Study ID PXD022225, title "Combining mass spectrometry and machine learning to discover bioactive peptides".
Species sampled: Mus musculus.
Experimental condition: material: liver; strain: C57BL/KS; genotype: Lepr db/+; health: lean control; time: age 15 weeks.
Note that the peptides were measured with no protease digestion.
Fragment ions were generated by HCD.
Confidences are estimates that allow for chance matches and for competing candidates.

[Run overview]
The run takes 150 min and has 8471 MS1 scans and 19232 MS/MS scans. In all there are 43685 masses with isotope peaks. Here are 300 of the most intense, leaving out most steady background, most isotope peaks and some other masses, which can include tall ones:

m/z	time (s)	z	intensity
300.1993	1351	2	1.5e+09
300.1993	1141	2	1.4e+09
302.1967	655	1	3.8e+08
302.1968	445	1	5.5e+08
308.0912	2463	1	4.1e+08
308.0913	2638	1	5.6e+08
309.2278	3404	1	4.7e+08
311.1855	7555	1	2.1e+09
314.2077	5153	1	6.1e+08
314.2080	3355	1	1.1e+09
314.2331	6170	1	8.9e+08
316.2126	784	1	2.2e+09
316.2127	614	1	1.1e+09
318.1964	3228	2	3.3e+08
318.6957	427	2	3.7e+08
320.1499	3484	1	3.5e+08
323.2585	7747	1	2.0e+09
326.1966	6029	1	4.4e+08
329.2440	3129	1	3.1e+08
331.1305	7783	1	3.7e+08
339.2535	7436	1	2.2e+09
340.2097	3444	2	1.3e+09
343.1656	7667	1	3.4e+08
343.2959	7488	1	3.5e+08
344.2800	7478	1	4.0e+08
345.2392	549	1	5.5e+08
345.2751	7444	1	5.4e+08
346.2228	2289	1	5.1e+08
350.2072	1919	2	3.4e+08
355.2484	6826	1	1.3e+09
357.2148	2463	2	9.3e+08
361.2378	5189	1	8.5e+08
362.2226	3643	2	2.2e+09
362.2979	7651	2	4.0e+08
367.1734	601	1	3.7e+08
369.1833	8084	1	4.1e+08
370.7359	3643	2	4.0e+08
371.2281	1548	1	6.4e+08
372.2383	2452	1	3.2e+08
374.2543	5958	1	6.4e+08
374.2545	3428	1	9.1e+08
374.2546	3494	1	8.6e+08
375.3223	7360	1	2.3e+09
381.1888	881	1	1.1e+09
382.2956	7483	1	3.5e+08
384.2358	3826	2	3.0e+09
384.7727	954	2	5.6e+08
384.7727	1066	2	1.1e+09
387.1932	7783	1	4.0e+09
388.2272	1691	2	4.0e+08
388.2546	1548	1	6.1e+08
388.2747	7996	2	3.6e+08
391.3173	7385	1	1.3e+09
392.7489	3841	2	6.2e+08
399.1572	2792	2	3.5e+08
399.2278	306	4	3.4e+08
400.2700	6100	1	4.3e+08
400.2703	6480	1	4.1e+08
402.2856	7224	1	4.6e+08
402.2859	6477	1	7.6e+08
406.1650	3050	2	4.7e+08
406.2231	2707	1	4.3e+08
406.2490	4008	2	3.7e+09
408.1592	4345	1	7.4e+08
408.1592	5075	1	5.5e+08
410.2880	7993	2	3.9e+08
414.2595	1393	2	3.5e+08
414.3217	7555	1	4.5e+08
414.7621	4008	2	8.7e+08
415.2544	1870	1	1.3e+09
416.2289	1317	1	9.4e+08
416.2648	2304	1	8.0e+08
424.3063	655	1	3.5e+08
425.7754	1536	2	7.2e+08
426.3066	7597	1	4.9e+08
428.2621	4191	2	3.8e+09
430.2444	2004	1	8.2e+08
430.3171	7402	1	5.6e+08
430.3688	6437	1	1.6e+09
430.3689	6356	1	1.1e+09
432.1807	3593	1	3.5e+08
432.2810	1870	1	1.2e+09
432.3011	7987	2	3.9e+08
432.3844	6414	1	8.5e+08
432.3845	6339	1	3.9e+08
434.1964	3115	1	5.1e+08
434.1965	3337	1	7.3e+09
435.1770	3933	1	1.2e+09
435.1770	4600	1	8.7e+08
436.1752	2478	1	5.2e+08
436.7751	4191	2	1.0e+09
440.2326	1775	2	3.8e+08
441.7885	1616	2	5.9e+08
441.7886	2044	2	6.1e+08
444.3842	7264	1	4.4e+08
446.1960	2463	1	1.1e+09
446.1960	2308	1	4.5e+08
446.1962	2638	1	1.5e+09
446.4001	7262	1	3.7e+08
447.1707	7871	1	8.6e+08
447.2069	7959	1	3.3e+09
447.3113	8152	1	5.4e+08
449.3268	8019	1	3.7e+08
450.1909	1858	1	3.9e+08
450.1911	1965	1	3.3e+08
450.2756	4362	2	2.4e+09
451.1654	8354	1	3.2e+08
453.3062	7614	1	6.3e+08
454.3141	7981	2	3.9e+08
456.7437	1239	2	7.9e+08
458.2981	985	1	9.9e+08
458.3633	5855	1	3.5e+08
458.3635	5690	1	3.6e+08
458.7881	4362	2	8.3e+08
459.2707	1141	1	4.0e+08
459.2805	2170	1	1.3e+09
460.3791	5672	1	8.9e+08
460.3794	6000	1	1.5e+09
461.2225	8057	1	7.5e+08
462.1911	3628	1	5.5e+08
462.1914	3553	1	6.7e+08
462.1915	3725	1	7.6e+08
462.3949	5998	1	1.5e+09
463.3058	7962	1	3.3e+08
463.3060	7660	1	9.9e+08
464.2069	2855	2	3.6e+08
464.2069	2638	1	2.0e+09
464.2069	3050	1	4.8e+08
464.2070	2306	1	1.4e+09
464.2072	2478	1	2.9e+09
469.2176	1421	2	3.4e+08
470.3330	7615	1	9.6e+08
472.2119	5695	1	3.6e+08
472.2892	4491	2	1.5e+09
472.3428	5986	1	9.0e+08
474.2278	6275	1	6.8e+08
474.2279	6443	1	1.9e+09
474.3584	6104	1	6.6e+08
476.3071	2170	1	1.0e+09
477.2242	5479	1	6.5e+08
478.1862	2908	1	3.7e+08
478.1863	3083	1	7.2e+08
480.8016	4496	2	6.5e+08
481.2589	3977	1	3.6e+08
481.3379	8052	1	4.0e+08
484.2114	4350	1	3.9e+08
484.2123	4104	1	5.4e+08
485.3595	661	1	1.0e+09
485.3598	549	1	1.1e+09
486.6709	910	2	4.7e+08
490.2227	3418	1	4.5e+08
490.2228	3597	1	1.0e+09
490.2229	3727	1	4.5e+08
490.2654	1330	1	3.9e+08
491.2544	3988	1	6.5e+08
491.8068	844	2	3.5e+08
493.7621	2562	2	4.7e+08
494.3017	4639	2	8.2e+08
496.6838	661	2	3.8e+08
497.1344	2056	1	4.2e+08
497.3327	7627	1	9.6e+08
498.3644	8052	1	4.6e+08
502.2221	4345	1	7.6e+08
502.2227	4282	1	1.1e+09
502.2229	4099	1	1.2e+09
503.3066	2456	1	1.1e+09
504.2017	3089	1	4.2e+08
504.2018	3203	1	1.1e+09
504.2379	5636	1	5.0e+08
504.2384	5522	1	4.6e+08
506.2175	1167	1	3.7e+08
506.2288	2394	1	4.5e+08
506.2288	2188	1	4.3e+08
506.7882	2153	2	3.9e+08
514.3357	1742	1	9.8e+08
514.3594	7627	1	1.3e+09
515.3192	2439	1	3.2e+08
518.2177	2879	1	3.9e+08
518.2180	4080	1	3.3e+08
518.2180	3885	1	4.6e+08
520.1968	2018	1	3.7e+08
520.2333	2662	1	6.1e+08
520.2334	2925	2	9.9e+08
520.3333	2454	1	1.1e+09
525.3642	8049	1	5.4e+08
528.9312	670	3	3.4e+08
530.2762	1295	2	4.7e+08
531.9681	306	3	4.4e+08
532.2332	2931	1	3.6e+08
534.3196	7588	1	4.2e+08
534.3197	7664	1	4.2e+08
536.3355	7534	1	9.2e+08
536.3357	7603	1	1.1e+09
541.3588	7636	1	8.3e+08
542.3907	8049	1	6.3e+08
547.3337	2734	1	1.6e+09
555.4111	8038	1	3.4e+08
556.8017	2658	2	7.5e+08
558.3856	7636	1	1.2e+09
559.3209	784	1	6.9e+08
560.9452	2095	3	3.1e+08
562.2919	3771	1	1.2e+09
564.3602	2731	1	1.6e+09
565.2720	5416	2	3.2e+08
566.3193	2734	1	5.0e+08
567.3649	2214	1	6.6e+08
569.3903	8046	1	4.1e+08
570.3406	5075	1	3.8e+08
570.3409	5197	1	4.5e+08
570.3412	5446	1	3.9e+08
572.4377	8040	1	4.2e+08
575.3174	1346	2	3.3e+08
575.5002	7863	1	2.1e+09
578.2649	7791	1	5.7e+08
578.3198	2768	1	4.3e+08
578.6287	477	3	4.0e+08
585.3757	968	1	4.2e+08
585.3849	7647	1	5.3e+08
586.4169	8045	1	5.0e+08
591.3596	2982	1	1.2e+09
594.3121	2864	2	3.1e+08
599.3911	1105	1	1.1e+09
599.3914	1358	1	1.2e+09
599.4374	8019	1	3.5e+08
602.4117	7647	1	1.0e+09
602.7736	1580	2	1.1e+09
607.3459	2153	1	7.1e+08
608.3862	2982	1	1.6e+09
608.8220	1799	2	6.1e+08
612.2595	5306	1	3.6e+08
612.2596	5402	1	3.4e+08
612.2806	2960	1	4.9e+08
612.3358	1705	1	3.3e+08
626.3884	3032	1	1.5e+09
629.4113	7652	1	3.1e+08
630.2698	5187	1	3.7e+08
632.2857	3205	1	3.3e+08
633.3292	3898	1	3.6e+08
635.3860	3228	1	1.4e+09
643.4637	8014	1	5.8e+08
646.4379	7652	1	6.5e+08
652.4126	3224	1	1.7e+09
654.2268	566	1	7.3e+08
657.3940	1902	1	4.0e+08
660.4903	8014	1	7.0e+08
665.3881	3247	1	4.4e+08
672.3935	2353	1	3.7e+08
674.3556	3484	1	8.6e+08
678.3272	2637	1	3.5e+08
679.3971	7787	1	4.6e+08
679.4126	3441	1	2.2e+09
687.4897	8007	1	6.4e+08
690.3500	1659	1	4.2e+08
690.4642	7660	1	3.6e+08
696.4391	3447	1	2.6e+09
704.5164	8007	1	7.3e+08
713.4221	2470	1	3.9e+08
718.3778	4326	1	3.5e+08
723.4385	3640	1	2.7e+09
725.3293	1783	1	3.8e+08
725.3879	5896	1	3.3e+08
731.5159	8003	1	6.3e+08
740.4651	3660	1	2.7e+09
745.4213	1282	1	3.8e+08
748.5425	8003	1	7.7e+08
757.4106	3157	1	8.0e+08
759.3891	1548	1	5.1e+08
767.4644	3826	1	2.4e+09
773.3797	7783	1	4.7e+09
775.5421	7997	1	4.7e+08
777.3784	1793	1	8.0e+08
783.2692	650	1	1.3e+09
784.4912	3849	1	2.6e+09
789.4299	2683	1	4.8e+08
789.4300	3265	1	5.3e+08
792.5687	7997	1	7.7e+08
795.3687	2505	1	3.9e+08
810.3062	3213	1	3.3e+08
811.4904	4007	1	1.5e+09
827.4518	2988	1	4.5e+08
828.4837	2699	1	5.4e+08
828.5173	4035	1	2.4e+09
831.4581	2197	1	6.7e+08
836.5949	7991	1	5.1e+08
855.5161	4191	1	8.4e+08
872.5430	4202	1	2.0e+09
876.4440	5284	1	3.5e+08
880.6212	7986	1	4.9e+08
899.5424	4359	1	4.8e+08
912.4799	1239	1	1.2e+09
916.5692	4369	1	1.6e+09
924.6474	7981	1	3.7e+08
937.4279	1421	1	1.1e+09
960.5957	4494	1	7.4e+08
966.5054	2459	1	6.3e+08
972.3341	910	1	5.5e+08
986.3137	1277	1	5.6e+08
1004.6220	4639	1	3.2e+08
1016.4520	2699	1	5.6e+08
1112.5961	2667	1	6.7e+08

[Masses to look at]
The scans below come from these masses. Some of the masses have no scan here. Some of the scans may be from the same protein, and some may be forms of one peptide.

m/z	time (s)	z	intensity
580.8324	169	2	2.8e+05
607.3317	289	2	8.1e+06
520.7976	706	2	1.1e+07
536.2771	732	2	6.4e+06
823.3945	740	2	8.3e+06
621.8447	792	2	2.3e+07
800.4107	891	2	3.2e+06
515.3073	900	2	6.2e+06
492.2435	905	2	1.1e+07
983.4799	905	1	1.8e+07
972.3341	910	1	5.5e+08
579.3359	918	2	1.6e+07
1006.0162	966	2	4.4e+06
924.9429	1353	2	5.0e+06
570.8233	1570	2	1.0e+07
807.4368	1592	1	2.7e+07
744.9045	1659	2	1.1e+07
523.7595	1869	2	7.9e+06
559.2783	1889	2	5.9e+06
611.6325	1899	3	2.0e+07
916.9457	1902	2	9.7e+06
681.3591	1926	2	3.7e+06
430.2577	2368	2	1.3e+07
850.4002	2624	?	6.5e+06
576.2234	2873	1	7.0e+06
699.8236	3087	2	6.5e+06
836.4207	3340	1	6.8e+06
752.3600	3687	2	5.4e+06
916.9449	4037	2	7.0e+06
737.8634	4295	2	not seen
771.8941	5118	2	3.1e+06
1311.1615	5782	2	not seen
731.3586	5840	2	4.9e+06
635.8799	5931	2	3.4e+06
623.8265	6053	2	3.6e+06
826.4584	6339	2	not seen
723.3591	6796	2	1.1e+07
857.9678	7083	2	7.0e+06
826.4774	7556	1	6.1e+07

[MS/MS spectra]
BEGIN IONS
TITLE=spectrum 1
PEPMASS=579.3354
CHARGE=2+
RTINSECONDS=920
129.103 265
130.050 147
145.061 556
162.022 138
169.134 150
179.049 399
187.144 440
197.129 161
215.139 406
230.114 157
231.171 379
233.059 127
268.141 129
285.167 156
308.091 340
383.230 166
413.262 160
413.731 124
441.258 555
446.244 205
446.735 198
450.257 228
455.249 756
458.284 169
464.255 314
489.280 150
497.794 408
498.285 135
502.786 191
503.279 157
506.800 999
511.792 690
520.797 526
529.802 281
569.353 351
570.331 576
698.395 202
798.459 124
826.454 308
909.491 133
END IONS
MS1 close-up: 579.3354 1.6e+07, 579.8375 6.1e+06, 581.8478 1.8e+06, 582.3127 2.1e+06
First choice: QRGVKEGATLV
Probability correct: 99%
Source protein: Cytosolic 10-formyltetrahydrofolate dehydrogenase (Aldh1l1, Q8R0Y6)
Interpreted peaks:
- 455.249: b9-H2O²⁺
- 511.792: b10-H2O²⁺
- 570.331: p-H2O²⁺
- 441.258: b4
- 520.797: b10²⁺
- 187.144: TL-CO internal
- 215.139: TL internal
- 231.171: y2
- 569.353: b5
- 464.255: b9²⁺
- 826.454: b8
- 698.395: b6
- 197.129: TL-H2O internal
- 413.262: a4
- 230.114: GAT internal
- 285.167: b2
- 909.491: b9-H2O
- 268.141: b2-NH3
- 413.731: b8²⁺
- 798.459: a8

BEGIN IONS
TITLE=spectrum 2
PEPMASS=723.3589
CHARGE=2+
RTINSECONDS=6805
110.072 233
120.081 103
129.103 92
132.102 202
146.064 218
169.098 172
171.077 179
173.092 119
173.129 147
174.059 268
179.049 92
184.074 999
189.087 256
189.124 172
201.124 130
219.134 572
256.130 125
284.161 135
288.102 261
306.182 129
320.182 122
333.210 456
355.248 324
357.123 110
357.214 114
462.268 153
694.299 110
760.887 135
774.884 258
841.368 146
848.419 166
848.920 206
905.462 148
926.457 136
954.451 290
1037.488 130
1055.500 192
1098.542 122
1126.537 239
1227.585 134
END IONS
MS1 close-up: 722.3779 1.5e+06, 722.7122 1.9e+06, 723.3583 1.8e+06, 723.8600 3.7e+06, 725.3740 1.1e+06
First choice: (ac)-MNYSRFLTATSL
Probability correct: 99%
Source protein: Kynurenine/alpha-aminoadipate aminotransferase, mitochondrial (Aadat, Q9WVM8)
Interpreted peaks:
- 219.134: y2
- 954.451: b7
- 174.059: b1
- 288.102: b2
- 1126.537: b9
- 146.064: a1
- 132.102: y1
- 1055.500: b8
- 841.368: b6
- 926.457: a7
- 1227.585: b10
- 201.124: y2-H2O
- 1037.488: b8-H2O
- 1098.542: a9
- 320.182: y3
- 694.299: b5
- 120.081: Imm-F

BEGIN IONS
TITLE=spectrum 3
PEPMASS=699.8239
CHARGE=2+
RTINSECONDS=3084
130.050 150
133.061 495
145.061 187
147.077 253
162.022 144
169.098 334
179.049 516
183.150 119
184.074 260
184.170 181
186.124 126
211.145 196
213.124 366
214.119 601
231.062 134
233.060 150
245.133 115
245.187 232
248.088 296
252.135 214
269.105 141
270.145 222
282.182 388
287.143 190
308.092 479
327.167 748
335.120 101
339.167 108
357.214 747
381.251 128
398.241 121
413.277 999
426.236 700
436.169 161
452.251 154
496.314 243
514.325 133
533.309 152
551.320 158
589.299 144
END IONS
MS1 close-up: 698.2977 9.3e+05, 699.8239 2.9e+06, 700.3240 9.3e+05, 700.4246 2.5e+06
First choice: (ac)-AVNVYSTSVTSDN
Probability correct: 99%
Source protein: Microtubule-associated protein RP/EB family member 1 (Mapre1, Q61166)
Interpreted peaks:
- 327.167: b3
- 426.236: b4
- 133.061: y1
- 213.124: b2
- 248.088: y2
- 436.169: y4
- 589.299: b5
- 231.062: y2-NH3
- 398.241: a4
- 335.120: y3

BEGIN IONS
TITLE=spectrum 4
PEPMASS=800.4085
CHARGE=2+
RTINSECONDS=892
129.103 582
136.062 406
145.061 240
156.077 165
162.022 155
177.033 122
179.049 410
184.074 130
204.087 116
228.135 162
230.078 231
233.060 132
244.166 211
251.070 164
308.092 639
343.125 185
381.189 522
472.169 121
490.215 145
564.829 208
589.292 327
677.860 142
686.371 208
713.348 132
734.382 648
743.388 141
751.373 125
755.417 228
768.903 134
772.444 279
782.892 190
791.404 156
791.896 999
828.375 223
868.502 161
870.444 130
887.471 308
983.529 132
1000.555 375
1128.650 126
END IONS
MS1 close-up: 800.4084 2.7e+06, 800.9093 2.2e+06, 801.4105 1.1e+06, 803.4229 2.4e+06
First choice: (ac)-ADNEKLDNQRLKN
Probability correct: 99%
Source protein: Importin subunit alpha-3 (Kpna4, O35343)
Interpreted peaks:
- 791.896: p-NH3²⁺
- 734.382: b12²⁺
- 1000.555: y8
- 887.471: y7
- 772.444: y6
- 230.078: DN internal
- 755.417: y6-NH3
- 828.375: b7
- 686.371: y11²⁺
- 564.829: y9²⁺
- 343.125: b3
- 791.404: p-H2O²⁺
- 677.860: y11-NH3²⁺
- 983.529: y8-NH3
- 713.348: b6
- 870.444: y7-NH3
- 1128.650: y9
- 472.169: b4

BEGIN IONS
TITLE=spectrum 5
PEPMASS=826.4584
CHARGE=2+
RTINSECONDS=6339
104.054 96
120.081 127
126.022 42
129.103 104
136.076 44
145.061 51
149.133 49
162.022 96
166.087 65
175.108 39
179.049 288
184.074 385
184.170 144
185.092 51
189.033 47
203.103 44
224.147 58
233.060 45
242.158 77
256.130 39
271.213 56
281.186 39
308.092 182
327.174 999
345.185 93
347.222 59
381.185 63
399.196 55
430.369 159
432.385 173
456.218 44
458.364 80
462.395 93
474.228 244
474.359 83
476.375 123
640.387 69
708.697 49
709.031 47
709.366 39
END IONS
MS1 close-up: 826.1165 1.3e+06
First choice: KIAVIGQSLFGQEVY
Probability correct: 60%
Source protein: Cytosolic 10-formyltetrahydrofolate dehydrogenase (Aldh1l1, Q8R0Y6), if the peptide is right
Interpreted peaks:
- 120.081: Imm-F
- 347.222: b7-NH3²⁺
- 136.076: Imm-Y

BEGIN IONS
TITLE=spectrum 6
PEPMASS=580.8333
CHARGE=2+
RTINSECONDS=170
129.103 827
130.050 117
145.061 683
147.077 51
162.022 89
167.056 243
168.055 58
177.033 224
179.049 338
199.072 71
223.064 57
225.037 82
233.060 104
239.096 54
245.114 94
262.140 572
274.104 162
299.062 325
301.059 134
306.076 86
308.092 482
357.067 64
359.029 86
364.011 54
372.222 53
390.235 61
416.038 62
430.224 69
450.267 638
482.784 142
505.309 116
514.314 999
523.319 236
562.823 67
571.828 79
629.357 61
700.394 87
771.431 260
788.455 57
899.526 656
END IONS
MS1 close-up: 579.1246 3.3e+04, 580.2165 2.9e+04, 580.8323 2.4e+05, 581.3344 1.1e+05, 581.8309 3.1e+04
First choice: AAMRKAAAKKD
Probability correct: 95%
Source protein: Large ribosomal subunit protein eL36 (Rpl36, P47964)
Interpreted peaks:
- 514.314: b10²⁺
- 899.526: b9
- 450.267: b9²⁺
- 262.140: y2
- 771.431: b8
- 505.309: b10-H2O²⁺
- 245.114: y2-NH3
- 700.394: b7
- 571.828: p-H2O²⁺
- 430.224: b4
- 390.235: y3
- 629.357: b6
- 372.222: y3-H2O

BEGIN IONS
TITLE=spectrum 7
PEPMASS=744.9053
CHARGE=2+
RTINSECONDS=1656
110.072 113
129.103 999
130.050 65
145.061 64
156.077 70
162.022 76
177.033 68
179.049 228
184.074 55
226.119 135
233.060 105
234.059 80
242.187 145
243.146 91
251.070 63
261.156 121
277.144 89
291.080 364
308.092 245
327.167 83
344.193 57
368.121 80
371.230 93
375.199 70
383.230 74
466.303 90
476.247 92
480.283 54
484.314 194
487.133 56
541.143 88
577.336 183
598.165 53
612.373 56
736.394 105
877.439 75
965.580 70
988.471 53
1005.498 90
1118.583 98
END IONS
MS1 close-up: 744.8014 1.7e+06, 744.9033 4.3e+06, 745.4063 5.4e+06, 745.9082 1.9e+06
First choice: (ac)-SLKIQTSNVTNKN
Probability correct: 99%
Source protein: RNA-binding protein Raly (Raly, Q64012)
Interpreted peaks:
- 484.314: b4
- 261.156: y2
- 736.394: p-NH3²⁺
- 1118.583: y10
- 371.230: b3
- 476.247: y4
- 243.146: y2-H2O
- 466.303: b4-H2O
- 1005.498: y9
- 877.439: y8
- 375.199: y3
- 130.050: b1
- 344.193: TNK internal
- 612.373: b5
- 988.471: y9-NH3

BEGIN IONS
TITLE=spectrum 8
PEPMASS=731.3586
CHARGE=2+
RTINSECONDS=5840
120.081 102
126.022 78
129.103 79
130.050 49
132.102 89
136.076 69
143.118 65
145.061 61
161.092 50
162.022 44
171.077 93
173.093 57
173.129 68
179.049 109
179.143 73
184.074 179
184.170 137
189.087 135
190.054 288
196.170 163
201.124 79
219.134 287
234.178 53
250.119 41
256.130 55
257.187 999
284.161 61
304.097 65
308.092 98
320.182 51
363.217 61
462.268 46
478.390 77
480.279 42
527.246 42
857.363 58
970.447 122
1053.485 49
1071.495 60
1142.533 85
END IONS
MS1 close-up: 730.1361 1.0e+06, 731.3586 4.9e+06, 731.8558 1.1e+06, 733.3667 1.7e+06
Compared with scan 2, the neutral mass is about 16.00 Da heavier. The peaks in common include scan 2's y1, y2 and y3. Shifted by that mass: that scan's b1 to 190.054, b2 to 304.097, b6 to 857.363, b7 to 970.447, b8 to 1071.495.
First choice: (ac)-M(ox)NYSRFLTATSL
Probability correct: 99%
Source protein: Kynurenine/alpha-aminoadipate aminotransferase, mitochondrial (Aadat, Q9WVM8)
Interpreted peaks:
- 190.054: b1
- 219.134: y2
- 970.447: b7
- 120.081: Imm-F
- 132.102: y1
- 1142.533: b9
- 201.124: y2-H2O
- 136.076: Imm-Y
- 304.097: b2
- 1071.495: b8
- 857.363: b6
- 320.182: y3
- 1053.485: b8-H2O
- 527.246: b8-H2O²⁺

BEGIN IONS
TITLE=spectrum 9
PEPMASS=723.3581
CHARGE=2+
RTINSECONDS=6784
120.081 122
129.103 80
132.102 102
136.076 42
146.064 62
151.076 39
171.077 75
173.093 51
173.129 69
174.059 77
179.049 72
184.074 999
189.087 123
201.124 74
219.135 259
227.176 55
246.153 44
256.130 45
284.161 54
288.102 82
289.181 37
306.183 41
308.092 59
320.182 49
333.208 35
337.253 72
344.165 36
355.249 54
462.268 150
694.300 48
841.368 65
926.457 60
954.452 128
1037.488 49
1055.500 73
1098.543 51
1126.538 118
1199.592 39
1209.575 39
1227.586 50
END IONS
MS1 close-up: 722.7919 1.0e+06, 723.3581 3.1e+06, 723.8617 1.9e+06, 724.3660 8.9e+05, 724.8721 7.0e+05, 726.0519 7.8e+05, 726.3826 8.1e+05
The same precursor as scan 2 and at about the same time. The peaks in common include that scan's b6, b7, b8, b9, b10, y1, y2 and y3.
First choice: (ac)-MNYSRFLTATSL
Probability correct: 99%
Source protein: Kynurenine/alpha-aminoadipate aminotransferase, mitochondrial (Aadat, Q9WVM8)
Interpreted peaks:
- 219.135: y2
- 954.452: b7
- 120.081: Imm-F
- 1126.538: b9
- 132.102: y1
- 288.102: b2
- 174.059: b1
- 201.124: y2-H2O
- 1055.500: b8
- 841.368: b6
- 146.064: a1
- 926.457: a7
- 1098.543: a9
- 1227.586: b10
- 1037.488: b8-H2O
- 320.182: y3
- 694.300: b5
- 136.076: Imm-Y
- 1199.592: a10
- 1209.575: b10-H2O

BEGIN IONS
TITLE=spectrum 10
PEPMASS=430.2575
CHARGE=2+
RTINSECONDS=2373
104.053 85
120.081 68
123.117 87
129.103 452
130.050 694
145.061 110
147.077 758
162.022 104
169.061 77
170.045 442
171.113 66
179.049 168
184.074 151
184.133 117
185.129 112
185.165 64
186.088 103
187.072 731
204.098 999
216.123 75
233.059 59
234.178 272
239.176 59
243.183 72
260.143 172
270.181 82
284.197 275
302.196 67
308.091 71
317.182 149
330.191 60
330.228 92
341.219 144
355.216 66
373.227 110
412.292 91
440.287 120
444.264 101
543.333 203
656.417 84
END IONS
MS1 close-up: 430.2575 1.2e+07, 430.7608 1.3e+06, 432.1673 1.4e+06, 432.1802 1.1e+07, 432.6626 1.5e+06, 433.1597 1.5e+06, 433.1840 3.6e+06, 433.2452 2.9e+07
First choice: MKIAVIGQ
Probability correct: 99%
Source protein: Cytosolic 10-formyltetrahydrofolate dehydrogenase (Aldh1l1, Q8R0Y6)
Interpreted peaks:
- 204.098: y2
- 147.077: y1
- 187.072: y2-NH3
- 130.050: y1-NH3
- 284.197: IAV internal
- 543.333: b5
- 260.143: b2
- 317.182: y3
- 341.219: AVIG internal
- 185.129: IA internal
- 373.227: b3
- 186.088: y2-H2O
- 444.264: b4
- 412.292: KIAV internal
- 104.053: Imm-M
- 656.417: b6
- 270.181: VIG internal
- 355.216: b3-H2O
- 171.113: AV internal

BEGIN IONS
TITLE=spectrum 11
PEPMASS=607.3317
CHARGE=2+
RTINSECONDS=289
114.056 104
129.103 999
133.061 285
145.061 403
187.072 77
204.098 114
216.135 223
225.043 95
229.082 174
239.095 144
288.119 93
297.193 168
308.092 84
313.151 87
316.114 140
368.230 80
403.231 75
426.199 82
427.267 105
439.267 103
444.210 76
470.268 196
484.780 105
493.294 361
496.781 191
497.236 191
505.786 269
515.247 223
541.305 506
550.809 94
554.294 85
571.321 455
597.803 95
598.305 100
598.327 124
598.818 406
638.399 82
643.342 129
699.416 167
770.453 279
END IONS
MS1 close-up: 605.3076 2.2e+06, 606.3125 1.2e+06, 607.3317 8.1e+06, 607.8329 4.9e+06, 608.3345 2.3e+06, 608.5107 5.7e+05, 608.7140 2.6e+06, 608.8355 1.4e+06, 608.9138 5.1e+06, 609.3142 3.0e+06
First choice: (ac)-ADSKAKPAKAAN
Probability correct: 99%
Source protein: Tubulin polymerization-promoting protein (Tppp, Q7TQD2)
Interpreted peaks:
- 541.305: b11²⁺
- 571.321: y6
- 598.818: p-NH3²⁺
- 493.294: y10²⁺
- 133.061: y1
- 770.453: y8
- 505.786: b10²⁺
- 216.135: SK internal
- 515.247: b5
- 470.268: b9²⁺
- 496.781: b10-H2O²⁺
- 497.236: b5-H2O
- 229.082: b2
- 297.193: AKP internal
- 699.416: y7
- 316.114: b3
- 643.342: b6
- 598.327: p-H2O²⁺
- 204.098: y2
- 484.780: y10-NH3²⁺
- 114.056: b1
- 439.267: PAKAA internal
- 550.809: y11²⁺
- 288.119: a3
- 554.294: y6-NH3
- 426.199: b4-H2O
- 368.230: AKPA internal
- 187.072: y2-NH3
- 444.210: b4
- 403.231: y4

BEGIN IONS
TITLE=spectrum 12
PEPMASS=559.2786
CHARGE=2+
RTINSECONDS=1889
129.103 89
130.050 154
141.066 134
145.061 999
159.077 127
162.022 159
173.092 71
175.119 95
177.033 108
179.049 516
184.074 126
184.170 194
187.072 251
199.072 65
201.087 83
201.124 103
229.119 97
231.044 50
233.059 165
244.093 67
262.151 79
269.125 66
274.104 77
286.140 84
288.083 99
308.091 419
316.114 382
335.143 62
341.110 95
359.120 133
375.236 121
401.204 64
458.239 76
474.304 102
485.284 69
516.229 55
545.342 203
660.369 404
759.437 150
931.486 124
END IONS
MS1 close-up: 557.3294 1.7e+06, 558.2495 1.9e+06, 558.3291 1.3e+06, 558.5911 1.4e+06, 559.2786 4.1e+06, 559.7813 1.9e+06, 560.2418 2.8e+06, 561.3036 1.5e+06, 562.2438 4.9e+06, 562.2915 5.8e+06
First choice: ADGDVDAVLSR
Probability correct: 99%
Source protein: Cytosolic 10-formyltetrahydrofolate dehydrogenase (Aldh1l1, Q8R0Y6)
Interpreted peaks:
- 660.369: y6
- 187.072: b2
- 545.342: y5
- 759.437: y7
- 359.120: b4
- 159.077: a2
- 931.486: y9
- 375.236: y3
- 474.304: y4
- 288.083: DGD internal
- 341.110: b4-H2O
- 175.119: y1
- 286.140: VDA internal
- 262.151: y2
- 244.093: b3

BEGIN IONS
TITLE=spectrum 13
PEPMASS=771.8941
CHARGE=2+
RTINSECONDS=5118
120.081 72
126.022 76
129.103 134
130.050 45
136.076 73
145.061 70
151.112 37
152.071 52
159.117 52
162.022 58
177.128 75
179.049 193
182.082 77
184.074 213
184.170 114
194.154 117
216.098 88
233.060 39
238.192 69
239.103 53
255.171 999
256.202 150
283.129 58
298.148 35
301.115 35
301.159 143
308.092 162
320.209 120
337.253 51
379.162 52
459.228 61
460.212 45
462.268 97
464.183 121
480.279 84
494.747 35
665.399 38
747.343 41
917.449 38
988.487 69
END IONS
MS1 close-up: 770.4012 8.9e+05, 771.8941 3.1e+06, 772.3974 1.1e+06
First choice: SDKLQAGTVFVNTY
Probability correct: 60%
Source protein: Cytosolic 10-formyltetrahydrofolate dehydrogenase (Aldh1l1, Q8R0Y6), if the peptide is right
Interpreted peaks:
- 182.082: y1
- 136.076: Imm-Y
- 120.081: Imm-F
- 283.129: y2
- 379.162: y3-H2O

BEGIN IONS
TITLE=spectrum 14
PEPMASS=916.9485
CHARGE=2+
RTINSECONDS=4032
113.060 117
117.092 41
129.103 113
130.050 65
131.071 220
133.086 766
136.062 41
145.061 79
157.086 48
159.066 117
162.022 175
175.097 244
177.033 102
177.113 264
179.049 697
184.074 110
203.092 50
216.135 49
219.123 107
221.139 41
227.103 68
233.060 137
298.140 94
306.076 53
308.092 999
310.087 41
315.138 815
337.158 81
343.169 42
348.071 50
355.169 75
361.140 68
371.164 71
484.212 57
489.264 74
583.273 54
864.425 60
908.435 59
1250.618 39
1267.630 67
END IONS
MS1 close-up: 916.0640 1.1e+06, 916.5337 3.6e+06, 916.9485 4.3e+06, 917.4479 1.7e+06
First choice: PEAVADVRQSVDMSKNS
Probability correct: 90%
Source protein: Adrenodoxin, mitochondrial (Fdx1, P46656)
Interpreted peaks:
- 298.140: b3
- 227.103: b2
- 1267.630: b12
- 864.425: b16²⁺
- 908.435: p-NH3²⁺
- 583.273: b6
- 1250.618: y11

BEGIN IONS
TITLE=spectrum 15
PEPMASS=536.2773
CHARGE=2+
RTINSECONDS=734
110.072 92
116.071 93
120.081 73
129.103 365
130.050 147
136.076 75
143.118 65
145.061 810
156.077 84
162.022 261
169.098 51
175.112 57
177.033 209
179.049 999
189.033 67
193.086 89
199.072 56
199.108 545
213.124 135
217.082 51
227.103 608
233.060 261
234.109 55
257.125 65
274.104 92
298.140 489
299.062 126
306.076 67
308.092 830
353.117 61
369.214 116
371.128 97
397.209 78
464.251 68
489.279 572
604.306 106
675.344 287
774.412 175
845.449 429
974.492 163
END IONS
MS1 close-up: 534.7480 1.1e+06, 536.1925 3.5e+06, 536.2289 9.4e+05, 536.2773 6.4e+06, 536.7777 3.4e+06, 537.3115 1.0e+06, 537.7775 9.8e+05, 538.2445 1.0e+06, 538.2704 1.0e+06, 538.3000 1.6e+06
Relative to scan 14, the neutral mass is about 761.34 Da lighter. The peaks in common include scan 14's b2 and b3. Shifted by that mass: scan 14's y11 to 489.279 (y4 here).
First choice: PEAVADVRQS
Probability correct: 99%
Source protein: Adrenodoxin, mitochondrial (Fdx1, P46656)
Interpreted peaks:
- 227.103: b2
- 489.279: y4
- 199.108: a2
- 298.140: b3
- 845.449: y8
- 675.344: y6
- 774.412: y7
- 974.492: y9
- 369.214: a4
- 604.306: y5
- 397.209: b4
- 234.109: y2
- 217.082: y2-NH3

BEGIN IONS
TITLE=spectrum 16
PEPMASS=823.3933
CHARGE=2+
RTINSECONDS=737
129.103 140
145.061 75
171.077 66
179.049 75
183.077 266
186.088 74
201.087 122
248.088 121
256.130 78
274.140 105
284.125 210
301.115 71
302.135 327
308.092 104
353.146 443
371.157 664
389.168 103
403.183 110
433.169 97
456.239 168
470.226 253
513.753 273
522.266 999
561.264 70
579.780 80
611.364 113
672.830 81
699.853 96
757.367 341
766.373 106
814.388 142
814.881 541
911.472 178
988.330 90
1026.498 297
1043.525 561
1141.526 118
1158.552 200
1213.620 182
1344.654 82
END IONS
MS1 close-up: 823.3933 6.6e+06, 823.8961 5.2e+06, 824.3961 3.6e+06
First choice: (ac)-SATSVDPQRTKGQDN
Probability correct: 99%
Source protein: YTH domain-containing family protein 1 (Ythdf1, P59326)
Interpreted peaks:
- 522.266: y9²⁺
- 371.157: b4-H2O
- 1043.525: y9
- 814.881: p-NH3²⁺
- 757.367: b14²⁺
- 302.135: b3
- 1026.498: y9-NH3
- 513.753: y9-NH3²⁺
- 183.077: b2-H2O
- 470.226: b5-H2O
- 284.125: b3-H2O
- 1158.552: y10
- 1213.620: b11
- 814.388: p-H2O²⁺
- 201.087: b2
- 248.088: y2
- 1141.526: y10-NH3
- 611.364: PQRTK internal
- 403.183: TSVD internal
- 274.140: a3
- 389.168: b4
- 433.169: y4
- 699.853: b13²⁺
- 1344.654: y12
- 672.830: y12²⁺
- 579.780: y10²⁺
- 186.088: GQ internal
- 301.115: GQD internal
- 561.264: y5

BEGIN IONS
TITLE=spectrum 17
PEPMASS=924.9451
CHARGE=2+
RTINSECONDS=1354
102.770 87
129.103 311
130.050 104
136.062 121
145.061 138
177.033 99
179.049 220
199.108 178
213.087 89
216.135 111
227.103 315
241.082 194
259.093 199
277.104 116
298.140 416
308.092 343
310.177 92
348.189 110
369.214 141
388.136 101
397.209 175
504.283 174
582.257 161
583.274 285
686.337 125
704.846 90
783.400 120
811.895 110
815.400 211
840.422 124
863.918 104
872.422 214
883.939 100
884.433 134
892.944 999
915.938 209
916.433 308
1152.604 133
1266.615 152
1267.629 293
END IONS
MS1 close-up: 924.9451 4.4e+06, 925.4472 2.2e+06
Compared with scan 14, the neutral mass is about 15.99 Da heavier. Recurring here: scan 14's b2, b3, b6 and b12. Moved by the same mass, divided by the ion's charge: that scan's b16²⁺ to 872.422, y11 to 1266.615.
First choice: PEAVADVRQSVDM(ox)SKNS
Probability correct: 99%
Source protein: Adrenodoxin, mitochondrial (Fdx1, P46656)
Interpreted peaks:
- 892.944: p-CH4SO²⁺
- 298.140: b3
- 227.103: b2
- 916.433: p-NH3²⁺
- 1267.629: b12
- 583.274: b6
- 872.422: b16²⁺
- 815.400: b15²⁺
- 915.938: p-H2O²⁺
- 199.108: a2
- 397.209: b4
- 582.257: y5
- 1266.615: y11
- 369.214: a4
- 1152.604: b11
- 216.135: SK internal
- 348.189: y3
- 811.895: y15²⁺

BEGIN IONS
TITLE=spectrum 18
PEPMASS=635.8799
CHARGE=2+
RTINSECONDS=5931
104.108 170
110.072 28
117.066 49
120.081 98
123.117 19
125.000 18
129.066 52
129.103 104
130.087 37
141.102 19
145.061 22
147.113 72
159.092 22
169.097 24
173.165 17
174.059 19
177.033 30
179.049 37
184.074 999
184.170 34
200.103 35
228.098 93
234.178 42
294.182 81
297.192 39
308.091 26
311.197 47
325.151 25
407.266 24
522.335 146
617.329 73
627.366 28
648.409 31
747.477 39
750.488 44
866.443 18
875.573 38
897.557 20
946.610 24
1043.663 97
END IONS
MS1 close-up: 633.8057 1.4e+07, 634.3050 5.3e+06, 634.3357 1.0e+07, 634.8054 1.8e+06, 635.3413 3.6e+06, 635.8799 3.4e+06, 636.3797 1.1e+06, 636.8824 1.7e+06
First choice: (ac)-GQPAKVLQLFK
Probability correct: 99%
Source protein: Complex III assembly factor LYRM7 (Lyrm7, Q9DA03)
Interpreted peaks:
- 522.335: y9²⁺
- 129.103: y1-H2O
- 120.081: Imm-F
- 1043.663: y9
- 228.098: b2
- 294.182: y2
- 147.113: y1
- 747.477: y6
- 297.192: PAK internal
- 875.573: y7
- 130.087: y1-NH3
- 200.103: a2
- 648.409: y5
- 627.366: p-NH3²⁺
- 325.151: b3
- 946.610: y8
- 407.266: y3

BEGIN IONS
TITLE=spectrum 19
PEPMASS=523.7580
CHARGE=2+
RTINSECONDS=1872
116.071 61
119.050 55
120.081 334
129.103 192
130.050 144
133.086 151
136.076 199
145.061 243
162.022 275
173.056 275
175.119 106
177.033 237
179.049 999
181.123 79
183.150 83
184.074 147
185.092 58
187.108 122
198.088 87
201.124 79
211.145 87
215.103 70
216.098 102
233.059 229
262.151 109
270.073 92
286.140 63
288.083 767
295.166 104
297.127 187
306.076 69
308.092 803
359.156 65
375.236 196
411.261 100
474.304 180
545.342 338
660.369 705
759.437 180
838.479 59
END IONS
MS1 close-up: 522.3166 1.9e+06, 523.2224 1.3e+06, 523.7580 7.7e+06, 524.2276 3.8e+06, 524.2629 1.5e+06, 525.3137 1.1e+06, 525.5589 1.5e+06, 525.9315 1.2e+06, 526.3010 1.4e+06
Compared with scan 12, this peptide measures about 71.04 Da lighter. The peaks in common include that scan's y1, y2, y3, y4, y5, y6 and y7. Moved by the same mass: that scan's b3 to 173.056 (b2 here), b4 to 288.083 (b3 here).
First choice: DGDVDAVLSR
Probability correct: 99%
Source protein: Cytosolic 10-formyltetrahydrofolate dehydrogenase (Aldh1l1, Q8R0Y6)
Interpreted peaks:
- 288.083: b3
- 660.369: y6
- 545.342: y5
- 173.056: b2
- 145.061: a2
- 375.236: y3
- 759.437: y7
- 474.304: y4
- 262.151: y2
- 175.119: y1
- 270.073: b3-H2O
- 286.140: VDA internal

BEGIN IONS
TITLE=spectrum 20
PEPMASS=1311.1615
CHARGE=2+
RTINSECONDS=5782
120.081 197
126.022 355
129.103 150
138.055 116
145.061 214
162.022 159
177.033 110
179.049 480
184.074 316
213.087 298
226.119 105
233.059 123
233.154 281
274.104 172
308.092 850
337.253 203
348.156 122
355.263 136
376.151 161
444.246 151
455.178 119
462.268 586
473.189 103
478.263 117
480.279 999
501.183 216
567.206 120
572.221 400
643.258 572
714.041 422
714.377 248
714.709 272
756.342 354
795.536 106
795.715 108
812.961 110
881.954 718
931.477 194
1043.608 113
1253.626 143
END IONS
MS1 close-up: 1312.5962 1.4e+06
First choice: (ac)-AEPDYIEDDNPELIRPQKLINP
Probability correct: 60%
Source protein: Protein FAM107B (Fam107b, Q3TGF2), if the peptide is right
Interpreted peaks:
- 213.087: y2-NH3
- 1253.626: b21²⁺
- 455.178: b4

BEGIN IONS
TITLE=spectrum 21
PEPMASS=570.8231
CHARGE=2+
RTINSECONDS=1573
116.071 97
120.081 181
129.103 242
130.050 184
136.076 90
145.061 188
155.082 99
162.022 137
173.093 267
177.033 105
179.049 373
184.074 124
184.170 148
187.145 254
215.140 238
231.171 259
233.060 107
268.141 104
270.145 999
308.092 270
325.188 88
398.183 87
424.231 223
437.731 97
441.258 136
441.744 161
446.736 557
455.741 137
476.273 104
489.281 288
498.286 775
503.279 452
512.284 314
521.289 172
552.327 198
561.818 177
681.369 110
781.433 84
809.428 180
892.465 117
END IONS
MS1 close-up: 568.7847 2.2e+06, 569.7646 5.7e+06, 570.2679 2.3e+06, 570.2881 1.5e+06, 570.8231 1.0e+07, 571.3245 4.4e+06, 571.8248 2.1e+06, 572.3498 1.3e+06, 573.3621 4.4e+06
Compared with scan 1, the neutral mass is about 17.02 Da lighter. Recurring here: scan 1's y2. Moved by the same mass: that scan's b2 to 268.141, b4 to 424.231, b5 to 552.327, b6 to 681.369, b8 to 809.428.
First choice: (pyro)-QRGVKEGATLV
Probability correct: 99%
Source protein: Cytosolic 10-formyltetrahydrofolate dehydrogenase (Aldh1l1, Q8R0Y6)
Interpreted peaks:
- 446.736: b9-H2O²⁺
- 503.279: b10-H2O²⁺
- 512.284: b10²⁺
- 231.171: y2
- 424.231: b4
- 552.327: b5
- 809.428: b8
- 561.818: p-H2O²⁺
- 455.741: b9²⁺
- 892.465: b9-H2O
- 681.369: b6
- 268.141: b2
- 781.433: a8

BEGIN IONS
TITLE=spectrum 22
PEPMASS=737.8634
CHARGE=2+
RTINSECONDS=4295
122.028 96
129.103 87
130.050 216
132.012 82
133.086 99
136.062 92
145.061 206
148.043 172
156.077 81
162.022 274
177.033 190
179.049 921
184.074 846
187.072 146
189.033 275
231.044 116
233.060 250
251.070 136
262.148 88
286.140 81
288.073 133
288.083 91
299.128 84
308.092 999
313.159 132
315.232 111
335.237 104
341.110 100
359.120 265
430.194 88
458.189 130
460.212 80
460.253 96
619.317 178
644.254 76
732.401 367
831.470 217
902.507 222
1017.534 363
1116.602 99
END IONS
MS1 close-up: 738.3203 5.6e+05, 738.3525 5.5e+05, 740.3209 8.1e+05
Compared with scan 12, this peptide measures about 357.17 Da heavier. Shared peaks include that scan's b2 and b4. Shifted by that mass: that scan's y2 to 619.317 (y6 here), y3 to 732.401 (y7 here), y4 to 831.470 (y8 here), y5 to 902.507 (y9 here), y6 to 1017.534 (y10 here).
First choice: ADGDVDAVLSRANAT
Probability correct: 99%
Source protein: Cytosolic 10-formyltetrahydrofolate dehydrogenase (Aldh1l1, Q8R0Y6)
Interpreted peaks:
- 732.401: y7
- 1017.534: y10
- 359.120: b4
- 902.507: y9
- 831.470: y8
- 619.317: y6
- 187.072: b2
- 458.189: b5
- 341.110: b4-H2O
- 1116.602: y11
- 288.083: DGD internal
- 430.194: a5
- 286.140: VDA internal
- 644.254: b7

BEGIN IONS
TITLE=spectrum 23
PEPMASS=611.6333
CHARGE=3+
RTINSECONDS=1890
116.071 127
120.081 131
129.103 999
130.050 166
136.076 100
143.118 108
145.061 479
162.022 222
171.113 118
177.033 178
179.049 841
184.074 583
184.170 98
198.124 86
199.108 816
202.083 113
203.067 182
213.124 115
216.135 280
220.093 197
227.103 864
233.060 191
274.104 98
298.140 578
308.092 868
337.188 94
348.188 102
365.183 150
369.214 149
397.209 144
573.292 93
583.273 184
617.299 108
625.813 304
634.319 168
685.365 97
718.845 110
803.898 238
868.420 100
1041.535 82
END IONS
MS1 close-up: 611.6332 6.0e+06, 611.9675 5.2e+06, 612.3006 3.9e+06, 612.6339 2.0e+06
The same neutral mass as scan 14, in a different charge state, but 36 min earlier. Recurring here: that scan's b2, b3 and b6.
First choice: PEAVADVRQSVDMSKNS
Probability correct: 99%
Source protein: Adrenodoxin, mitochondrial (Fdx1, P46656)
Interpreted peaks:
- 227.103: b2
- 199.108: a2
- 298.140: b3
- 625.813: y11²⁺
- 803.898: y15²⁺
- 220.093: y2
- 583.273: b6
- 203.067: y2-NH3
- 634.319: b12²⁺
- 369.214: a4
- 397.209: b4
- 202.083: y2-H2O
- 718.845: y13²⁺
- 617.299: y11-NH3²⁺
- 348.188: y3
- 868.420: y16²⁺

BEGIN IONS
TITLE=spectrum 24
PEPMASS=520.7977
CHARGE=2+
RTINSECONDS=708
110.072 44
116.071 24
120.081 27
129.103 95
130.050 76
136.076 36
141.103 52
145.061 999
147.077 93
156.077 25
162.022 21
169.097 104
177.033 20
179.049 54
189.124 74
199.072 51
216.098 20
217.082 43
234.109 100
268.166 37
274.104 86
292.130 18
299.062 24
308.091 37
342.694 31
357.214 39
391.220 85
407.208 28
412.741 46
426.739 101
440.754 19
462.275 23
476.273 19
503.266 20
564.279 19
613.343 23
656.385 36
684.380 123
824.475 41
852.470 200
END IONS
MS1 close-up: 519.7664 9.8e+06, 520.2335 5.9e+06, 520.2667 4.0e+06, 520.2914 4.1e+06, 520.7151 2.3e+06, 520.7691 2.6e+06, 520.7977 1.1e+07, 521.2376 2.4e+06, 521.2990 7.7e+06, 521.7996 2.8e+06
First choice: VQRTQAPAVA
Probability correct: 90%
Source protein: Small ribosomal subunit protein uS5 (Rps2, P25444)
Interpreted peaks:
- 852.470: b8
- 684.380: b6
- 426.739: b8²⁺
- 391.220: b7²⁺
- 189.124: y2
- 824.475: a8
- 357.214: y4
- 268.166: PAV internal
- 656.385: a6
- 342.694: b6²⁺
- 613.343: b5
- 476.273: b9²⁺

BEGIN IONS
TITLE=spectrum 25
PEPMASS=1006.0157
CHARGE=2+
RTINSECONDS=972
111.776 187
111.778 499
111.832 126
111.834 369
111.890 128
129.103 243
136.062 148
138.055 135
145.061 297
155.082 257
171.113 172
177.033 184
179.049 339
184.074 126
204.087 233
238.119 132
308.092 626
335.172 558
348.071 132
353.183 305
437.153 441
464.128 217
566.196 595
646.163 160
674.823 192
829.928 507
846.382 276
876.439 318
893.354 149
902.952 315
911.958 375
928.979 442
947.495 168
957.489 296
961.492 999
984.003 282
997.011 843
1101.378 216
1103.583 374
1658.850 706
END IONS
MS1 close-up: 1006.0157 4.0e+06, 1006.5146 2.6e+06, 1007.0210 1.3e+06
First choice: PGPTPSGTNVGSSGRSPSKAVA
Probability correct: 90%
Source protein: Protein transport protein Sec61 subunit beta (Sec61b, Q9CQS8)
Interpreted peaks:
- 961.492: b21²⁺
- 997.011: p-H2O²⁺
- 1658.850: y18
- 335.172: b4-H2O
- 829.928: y18²⁺
- 928.979: y20²⁺
- 911.958: b20²⁺
- 1103.583: y12
- 876.439: b19²⁺
- 902.952: b20-H2O²⁺
- 353.183: b4
- 145.061: SG internal
- 957.489: y21²⁺
- 155.082: b2
- 171.113: y2-H2O

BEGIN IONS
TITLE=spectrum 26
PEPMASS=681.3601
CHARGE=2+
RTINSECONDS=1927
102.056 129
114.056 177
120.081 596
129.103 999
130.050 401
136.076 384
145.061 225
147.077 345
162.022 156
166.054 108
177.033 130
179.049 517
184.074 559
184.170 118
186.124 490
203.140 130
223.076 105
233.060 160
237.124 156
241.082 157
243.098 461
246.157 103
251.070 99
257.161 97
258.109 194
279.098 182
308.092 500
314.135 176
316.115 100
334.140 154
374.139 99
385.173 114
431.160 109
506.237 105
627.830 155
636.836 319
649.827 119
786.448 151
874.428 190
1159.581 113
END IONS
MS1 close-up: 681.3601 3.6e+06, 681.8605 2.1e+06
First choice: (ac)-AEMGSKGVTAGKIA
Probability correct: 90%
Source protein: Myc box-dependent-interacting protein 1 (Bin1, O08539)
Interpreted peaks:
- 243.098: b2
- 636.836: b13²⁺
- 114.056: b1
- 627.830: b13-H2O²⁺
- 203.140: y2
- 102.056: Imm-E
- 1159.581: b12
- 431.160: b4
- 374.139: b3

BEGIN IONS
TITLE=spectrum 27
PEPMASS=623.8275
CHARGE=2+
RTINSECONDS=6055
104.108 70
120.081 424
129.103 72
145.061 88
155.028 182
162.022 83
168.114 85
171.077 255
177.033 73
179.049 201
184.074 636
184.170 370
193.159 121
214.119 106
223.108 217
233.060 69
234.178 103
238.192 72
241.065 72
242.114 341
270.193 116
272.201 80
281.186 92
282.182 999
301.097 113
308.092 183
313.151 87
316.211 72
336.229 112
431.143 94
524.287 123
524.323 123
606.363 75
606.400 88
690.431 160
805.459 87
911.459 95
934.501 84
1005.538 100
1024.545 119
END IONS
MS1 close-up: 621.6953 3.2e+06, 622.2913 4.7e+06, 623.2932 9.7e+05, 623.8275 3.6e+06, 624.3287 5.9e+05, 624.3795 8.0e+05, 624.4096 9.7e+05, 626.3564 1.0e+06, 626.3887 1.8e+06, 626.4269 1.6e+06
First choice: (ac)-AGAAEDVRVLFG
Probability correct: 99%
Source protein: Pre-rRNA-processing protein TSR2 homolog (Tsr2, Q8C8T8)
Interpreted peaks:
- 120.081: Imm-F
- 242.114: b3
- 171.077: b2
- 223.108: y2
- 690.431: y6
- 1024.545: b10
- 214.119: a3
- 1005.538: y9
- 911.459: b9
- 805.459: y7
- 313.151: b4
- 934.501: y8

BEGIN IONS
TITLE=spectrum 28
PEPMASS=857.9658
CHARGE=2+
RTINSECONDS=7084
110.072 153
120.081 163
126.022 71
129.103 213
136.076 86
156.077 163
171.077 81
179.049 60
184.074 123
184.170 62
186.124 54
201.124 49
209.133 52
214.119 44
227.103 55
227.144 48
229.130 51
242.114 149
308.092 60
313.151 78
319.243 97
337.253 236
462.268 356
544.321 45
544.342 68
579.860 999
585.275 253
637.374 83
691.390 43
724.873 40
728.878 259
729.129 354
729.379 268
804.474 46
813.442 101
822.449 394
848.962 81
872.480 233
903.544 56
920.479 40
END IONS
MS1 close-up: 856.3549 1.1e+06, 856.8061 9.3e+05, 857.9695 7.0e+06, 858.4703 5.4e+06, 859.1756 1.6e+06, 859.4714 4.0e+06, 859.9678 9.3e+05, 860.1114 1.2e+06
Relative to scan 27, this peptide measures about 468.28 Da heavier. Shared peaks include that scan's b2, b3 and b4. Moved by the same mass: scan 27's y2 to 691.390 (y7 here).
First choice: (ac)-AGAAEDVRVLFGAAVRA
Probability correct: 99%
Source protein: Pre-rRNA-processing protein TSR2 homolog (Tsr2, Q8C8T8)
Interpreted peaks:
- 579.860: y11²⁺
- 120.081: Imm-F
- 242.114: b3
- 813.442: b16²⁺
- 637.374: y12²⁺
- 171.077: b2
- 848.962: p-H2O²⁺
- 313.151: b4
- 903.544: y9
- 229.130: y2-NH3
- 804.474: y8
- 544.321: y6
- 214.119: a3
- 691.390: y7

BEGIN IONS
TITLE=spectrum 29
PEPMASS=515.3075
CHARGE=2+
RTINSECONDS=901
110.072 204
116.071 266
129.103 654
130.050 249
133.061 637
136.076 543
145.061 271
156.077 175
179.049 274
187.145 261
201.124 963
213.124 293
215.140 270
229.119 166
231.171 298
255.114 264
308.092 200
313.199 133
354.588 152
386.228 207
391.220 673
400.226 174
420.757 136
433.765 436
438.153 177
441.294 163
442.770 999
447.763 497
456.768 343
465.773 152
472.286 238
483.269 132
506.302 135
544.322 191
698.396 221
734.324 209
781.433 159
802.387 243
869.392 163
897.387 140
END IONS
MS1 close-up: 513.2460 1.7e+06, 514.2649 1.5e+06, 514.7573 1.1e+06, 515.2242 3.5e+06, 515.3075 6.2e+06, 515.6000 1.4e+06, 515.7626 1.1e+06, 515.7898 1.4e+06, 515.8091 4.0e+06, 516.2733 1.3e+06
Relative to scan 1, the neutral mass is about 128.06 Da lighter. Recurring here: that scan's y2. Shifted by that mass, divided by the ion's charge: scan 1's b4 to 313.199 (b3 here), b5 to 441.294 (b4 here), b8 to 698.396 (b7 here), b9²⁺ to 400.226 (b8²⁺ here), b10²⁺ to 456.768 (b9²⁺ here).
First choice: RGVKEGATLV
Probability correct: 90%
Source protein: Cytosolic 10-formyltetrahydrofolate dehydrogenase (Aldh1l1, Q8R0Y6)
Interpreted peaks:
- 391.220: b8-H2O²⁺
- 447.763: b9-H2O²⁺
- 456.768: b9²⁺
- 231.171: y2
- 698.396: b7
- 400.226: b8²⁺
- 441.294: b4
- 781.433: b8-H2O
- 506.302: p-H2O²⁺
- 313.199: b3

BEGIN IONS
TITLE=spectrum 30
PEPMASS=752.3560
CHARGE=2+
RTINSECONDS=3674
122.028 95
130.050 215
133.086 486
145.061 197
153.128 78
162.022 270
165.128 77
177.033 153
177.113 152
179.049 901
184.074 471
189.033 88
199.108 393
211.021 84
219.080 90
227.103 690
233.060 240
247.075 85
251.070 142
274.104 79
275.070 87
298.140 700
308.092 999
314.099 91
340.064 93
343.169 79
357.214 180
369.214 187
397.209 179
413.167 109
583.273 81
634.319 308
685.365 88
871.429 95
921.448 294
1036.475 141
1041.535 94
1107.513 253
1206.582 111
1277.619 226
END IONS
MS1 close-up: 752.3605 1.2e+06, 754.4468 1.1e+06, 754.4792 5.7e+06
Compared with scan 23, the neutral mass is about 329.18 Da lighter. The peaks in common include scan 23's b2, b3, b4, b6 and b12²⁺.
First choice: PEAVADVRQSVDMS
Probability correct: 90%
Source protein: Adrenodoxin, mitochondrial (Fdx1, P46656)
Interpreted peaks:
- 298.140: b3
- 227.103: b2
- 199.108: a2
- 634.319: b12²⁺
- 921.448: y8
- 1107.513: y10
- 1277.619: y12
- 369.214: a4
- 397.209: b4
- 1036.475: y9
- 1206.582: y11
- 219.080: y2-H2O
- 583.273: b6

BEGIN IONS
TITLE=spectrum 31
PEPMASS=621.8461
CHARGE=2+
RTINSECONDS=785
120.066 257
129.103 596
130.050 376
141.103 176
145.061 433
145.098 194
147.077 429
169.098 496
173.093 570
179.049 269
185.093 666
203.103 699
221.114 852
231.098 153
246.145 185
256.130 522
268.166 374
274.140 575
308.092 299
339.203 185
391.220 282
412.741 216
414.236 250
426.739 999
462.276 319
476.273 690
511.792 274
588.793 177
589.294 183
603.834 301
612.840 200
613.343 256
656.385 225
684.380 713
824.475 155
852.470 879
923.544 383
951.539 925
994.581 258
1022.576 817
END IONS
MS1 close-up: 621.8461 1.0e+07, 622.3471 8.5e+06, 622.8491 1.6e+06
Compared with scan 24, the neutral mass is about 202.10 Da heavier. Recurring here: that scan's b5, b6, b8, b8²⁺ and b9²⁺. Shifted by that mass: scan 24's y2 to 391.220 (y4 here).
First choice: VQRTQAPAVATT
Probability correct: 99%
Source protein: Small ribosomal subunit protein uS5 (Rps2, P25444)
Interpreted peaks:
- 426.739: b8²⁺
- 951.539: b9
- 852.470: b8
- 221.114: y2
- 1022.576: b10
- 684.380: b6
- 203.103: y2-H2O
- 476.273: b9²⁺
- 274.140: y3-H2O
- 173.093: AT internal
- 169.098: AP internal
- 923.544: a9
- 268.166: PAV internal
- 391.220: y4
- 511.792: b10²⁺
- 994.581: a10
- 120.066: y1
- 613.343: b5
- 656.385: a6
- 612.840: p-H2O²⁺
- 145.098: AT-CO internal
- 339.203: APAV internal
- 141.103: AP-CO internal
- 824.475: a8

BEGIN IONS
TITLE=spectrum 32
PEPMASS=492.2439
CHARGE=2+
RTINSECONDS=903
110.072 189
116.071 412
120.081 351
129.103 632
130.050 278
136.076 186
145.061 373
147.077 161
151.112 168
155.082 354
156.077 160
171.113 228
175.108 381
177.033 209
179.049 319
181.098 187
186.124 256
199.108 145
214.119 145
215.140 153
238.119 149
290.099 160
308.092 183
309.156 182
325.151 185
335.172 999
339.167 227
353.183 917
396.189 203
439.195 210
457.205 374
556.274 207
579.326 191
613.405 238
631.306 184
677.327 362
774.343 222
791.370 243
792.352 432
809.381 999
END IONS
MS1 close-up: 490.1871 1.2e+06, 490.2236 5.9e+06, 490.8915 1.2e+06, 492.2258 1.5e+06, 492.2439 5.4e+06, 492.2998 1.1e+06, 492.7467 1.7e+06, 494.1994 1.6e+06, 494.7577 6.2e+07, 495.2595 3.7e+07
Against scan 25, this peptide measures about 1027.54 Da lighter. Recurring here: that scan's b2 and b4. Shifted by that mass: that scan's y18 to 631.306 (y7 here).
First choice: PGPTPSGTNVG
Probability correct: 90%
Source protein: Protein transport protein Sec61 subunit beta (Sec61b, Q9CQS8)
Interpreted peaks:
- 809.381: b9
- 335.172: b4-H2O
- 353.183: b4
- 792.352: b9-NH3
- 175.108: y2
- 457.205: PSGTN internal
- 145.061: SG internal
- 677.327: b8-H2O
- 155.082: b2
- 186.124: NV-CO internal
- 791.370: b9-H2O
- 171.113: PT-CO internal
- 556.274: PSGTNV internal
- 181.098: PT-H2O internal
- 631.306: y7
- 199.108: PT internal
- 214.119: NV internal

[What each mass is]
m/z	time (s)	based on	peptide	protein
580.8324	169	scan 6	AAMRKAAAKKD	Rpl36
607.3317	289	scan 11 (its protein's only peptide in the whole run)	(ac)-ADSKAKPAKAAN	Tppp (rests on one peptide)
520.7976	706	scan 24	VQRTQAPAVA	Rps2
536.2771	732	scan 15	PEAVADVRQS	Fdx1
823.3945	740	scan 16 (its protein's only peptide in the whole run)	(ac)-SATSVDPQRTKGQDN	Ythdf1 (rests on one peptide)
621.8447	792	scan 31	VQRTQAPAVATT	Rps2
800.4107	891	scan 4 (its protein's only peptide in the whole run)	(ac)-ADNEKLDNQRLKN	Kpna4 (rests on one peptide)
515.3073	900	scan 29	RGVKEGATLV	Aldh1l1
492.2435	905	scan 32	PGPTPSGTNVG	Sec61b
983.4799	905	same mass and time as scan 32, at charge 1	PGPTPSGTNVG	Sec61b
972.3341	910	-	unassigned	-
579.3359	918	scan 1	QRGVKEGATLV	Aldh1l1
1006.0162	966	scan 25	PGPTPSGTNVGSSGRSPSKAVA	Sec61b
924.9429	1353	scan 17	PEAVADVRQSVDM(ox)SKNS	Fdx1
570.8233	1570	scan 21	(pyro)-QRGVKEGATLV	Aldh1l1
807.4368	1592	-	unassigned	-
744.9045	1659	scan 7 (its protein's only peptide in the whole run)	(ac)-SLKIQTSNVTNKN	Raly (rests on one peptide)
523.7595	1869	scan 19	DGDVDAVLSR	Aldh1l1
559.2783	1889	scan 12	ADGDVDAVLSR	Aldh1l1
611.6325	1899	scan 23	PEAVADVRQSVDMSKNS	Fdx1
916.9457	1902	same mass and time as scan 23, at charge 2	PEAVADVRQSVDMSKNS	Fdx1
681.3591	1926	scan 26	(ac)-AEMGSKGVTAGKIA	Bin1
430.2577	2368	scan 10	MKIAVIGQ	Aldh1l1
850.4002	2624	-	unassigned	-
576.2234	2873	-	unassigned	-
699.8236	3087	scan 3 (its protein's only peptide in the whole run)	(ac)-AVNVYSTSVTSDN	Mapre1 (rests on one peptide)
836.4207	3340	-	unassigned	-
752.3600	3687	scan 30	PEAVADVRQSVDMS	Fdx1
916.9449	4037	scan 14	PEAVADVRQSVDMSKNS	Fdx1
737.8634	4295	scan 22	ADGDVDAVLSRANAT	Aldh1l1
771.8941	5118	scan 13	SDKLQAGTVFVNTY (uncertain)	Aldh1l1, if the peptide is right
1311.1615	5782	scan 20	(ac)-AEPDYIEDDNPELIRPQKLINP (uncertain)	Fam107b, if the peptide is right
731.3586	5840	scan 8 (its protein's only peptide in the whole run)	(ac)-M(ox)NYSRFLTATSL	Aadat (rests on one peptide)
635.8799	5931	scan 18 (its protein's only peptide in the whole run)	(ac)-GQPAKVLQLFK	Lyrm7 (rests on one peptide)
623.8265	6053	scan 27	(ac)-AGAAEDVRVLFG	Tsr2
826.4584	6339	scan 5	KIAVIGQSLFGQEVY (uncertain)	Aldh1l1, if the peptide is right
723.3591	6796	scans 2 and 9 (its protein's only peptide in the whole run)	(ac)-MNYSRFLTATSL	Aadat (rests on one peptide)
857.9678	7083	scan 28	(ac)-AGAAEDVRVLFGAAVRA	Tsr2
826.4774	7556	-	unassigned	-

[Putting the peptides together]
- Scans 1, 10, 12, 19, 21, 22 and 29: 6 peptides of Cytosolic 10-formyltetrahydrofolate dehydrogenase (Aldh1l1, Q8R0Y6). These scans cover residues 1-8, 763-773 and 816-830 of its 902 residues. Scans 5 and 13 may belong here too.
- Scans 14, 15, 17, 23 and 30: 3 peptides of Adrenodoxin, mitochondrial (Fdx1, P46656). These scans cover residues 172-188 of its 188 residues.
- Scans 24 and 31: 2 peptides of Small ribosomal subunit protein uS5 (Rps2, P25444). These scans cover residues 282-293 of its 293 residues.
- Scans 25 and 32: 2 peptides of Protein transport protein Sec61 subunit beta (Sec61b, Q9CQS8). These scans cover residues 2-23 of its 96 residues.
- Scans 27 and 28: 2 peptides of Pre-rRNA-processing protein TSR2 homolog (Tsr2, Q8C8T8). These scans cover residues 2-18 of its 191 residues.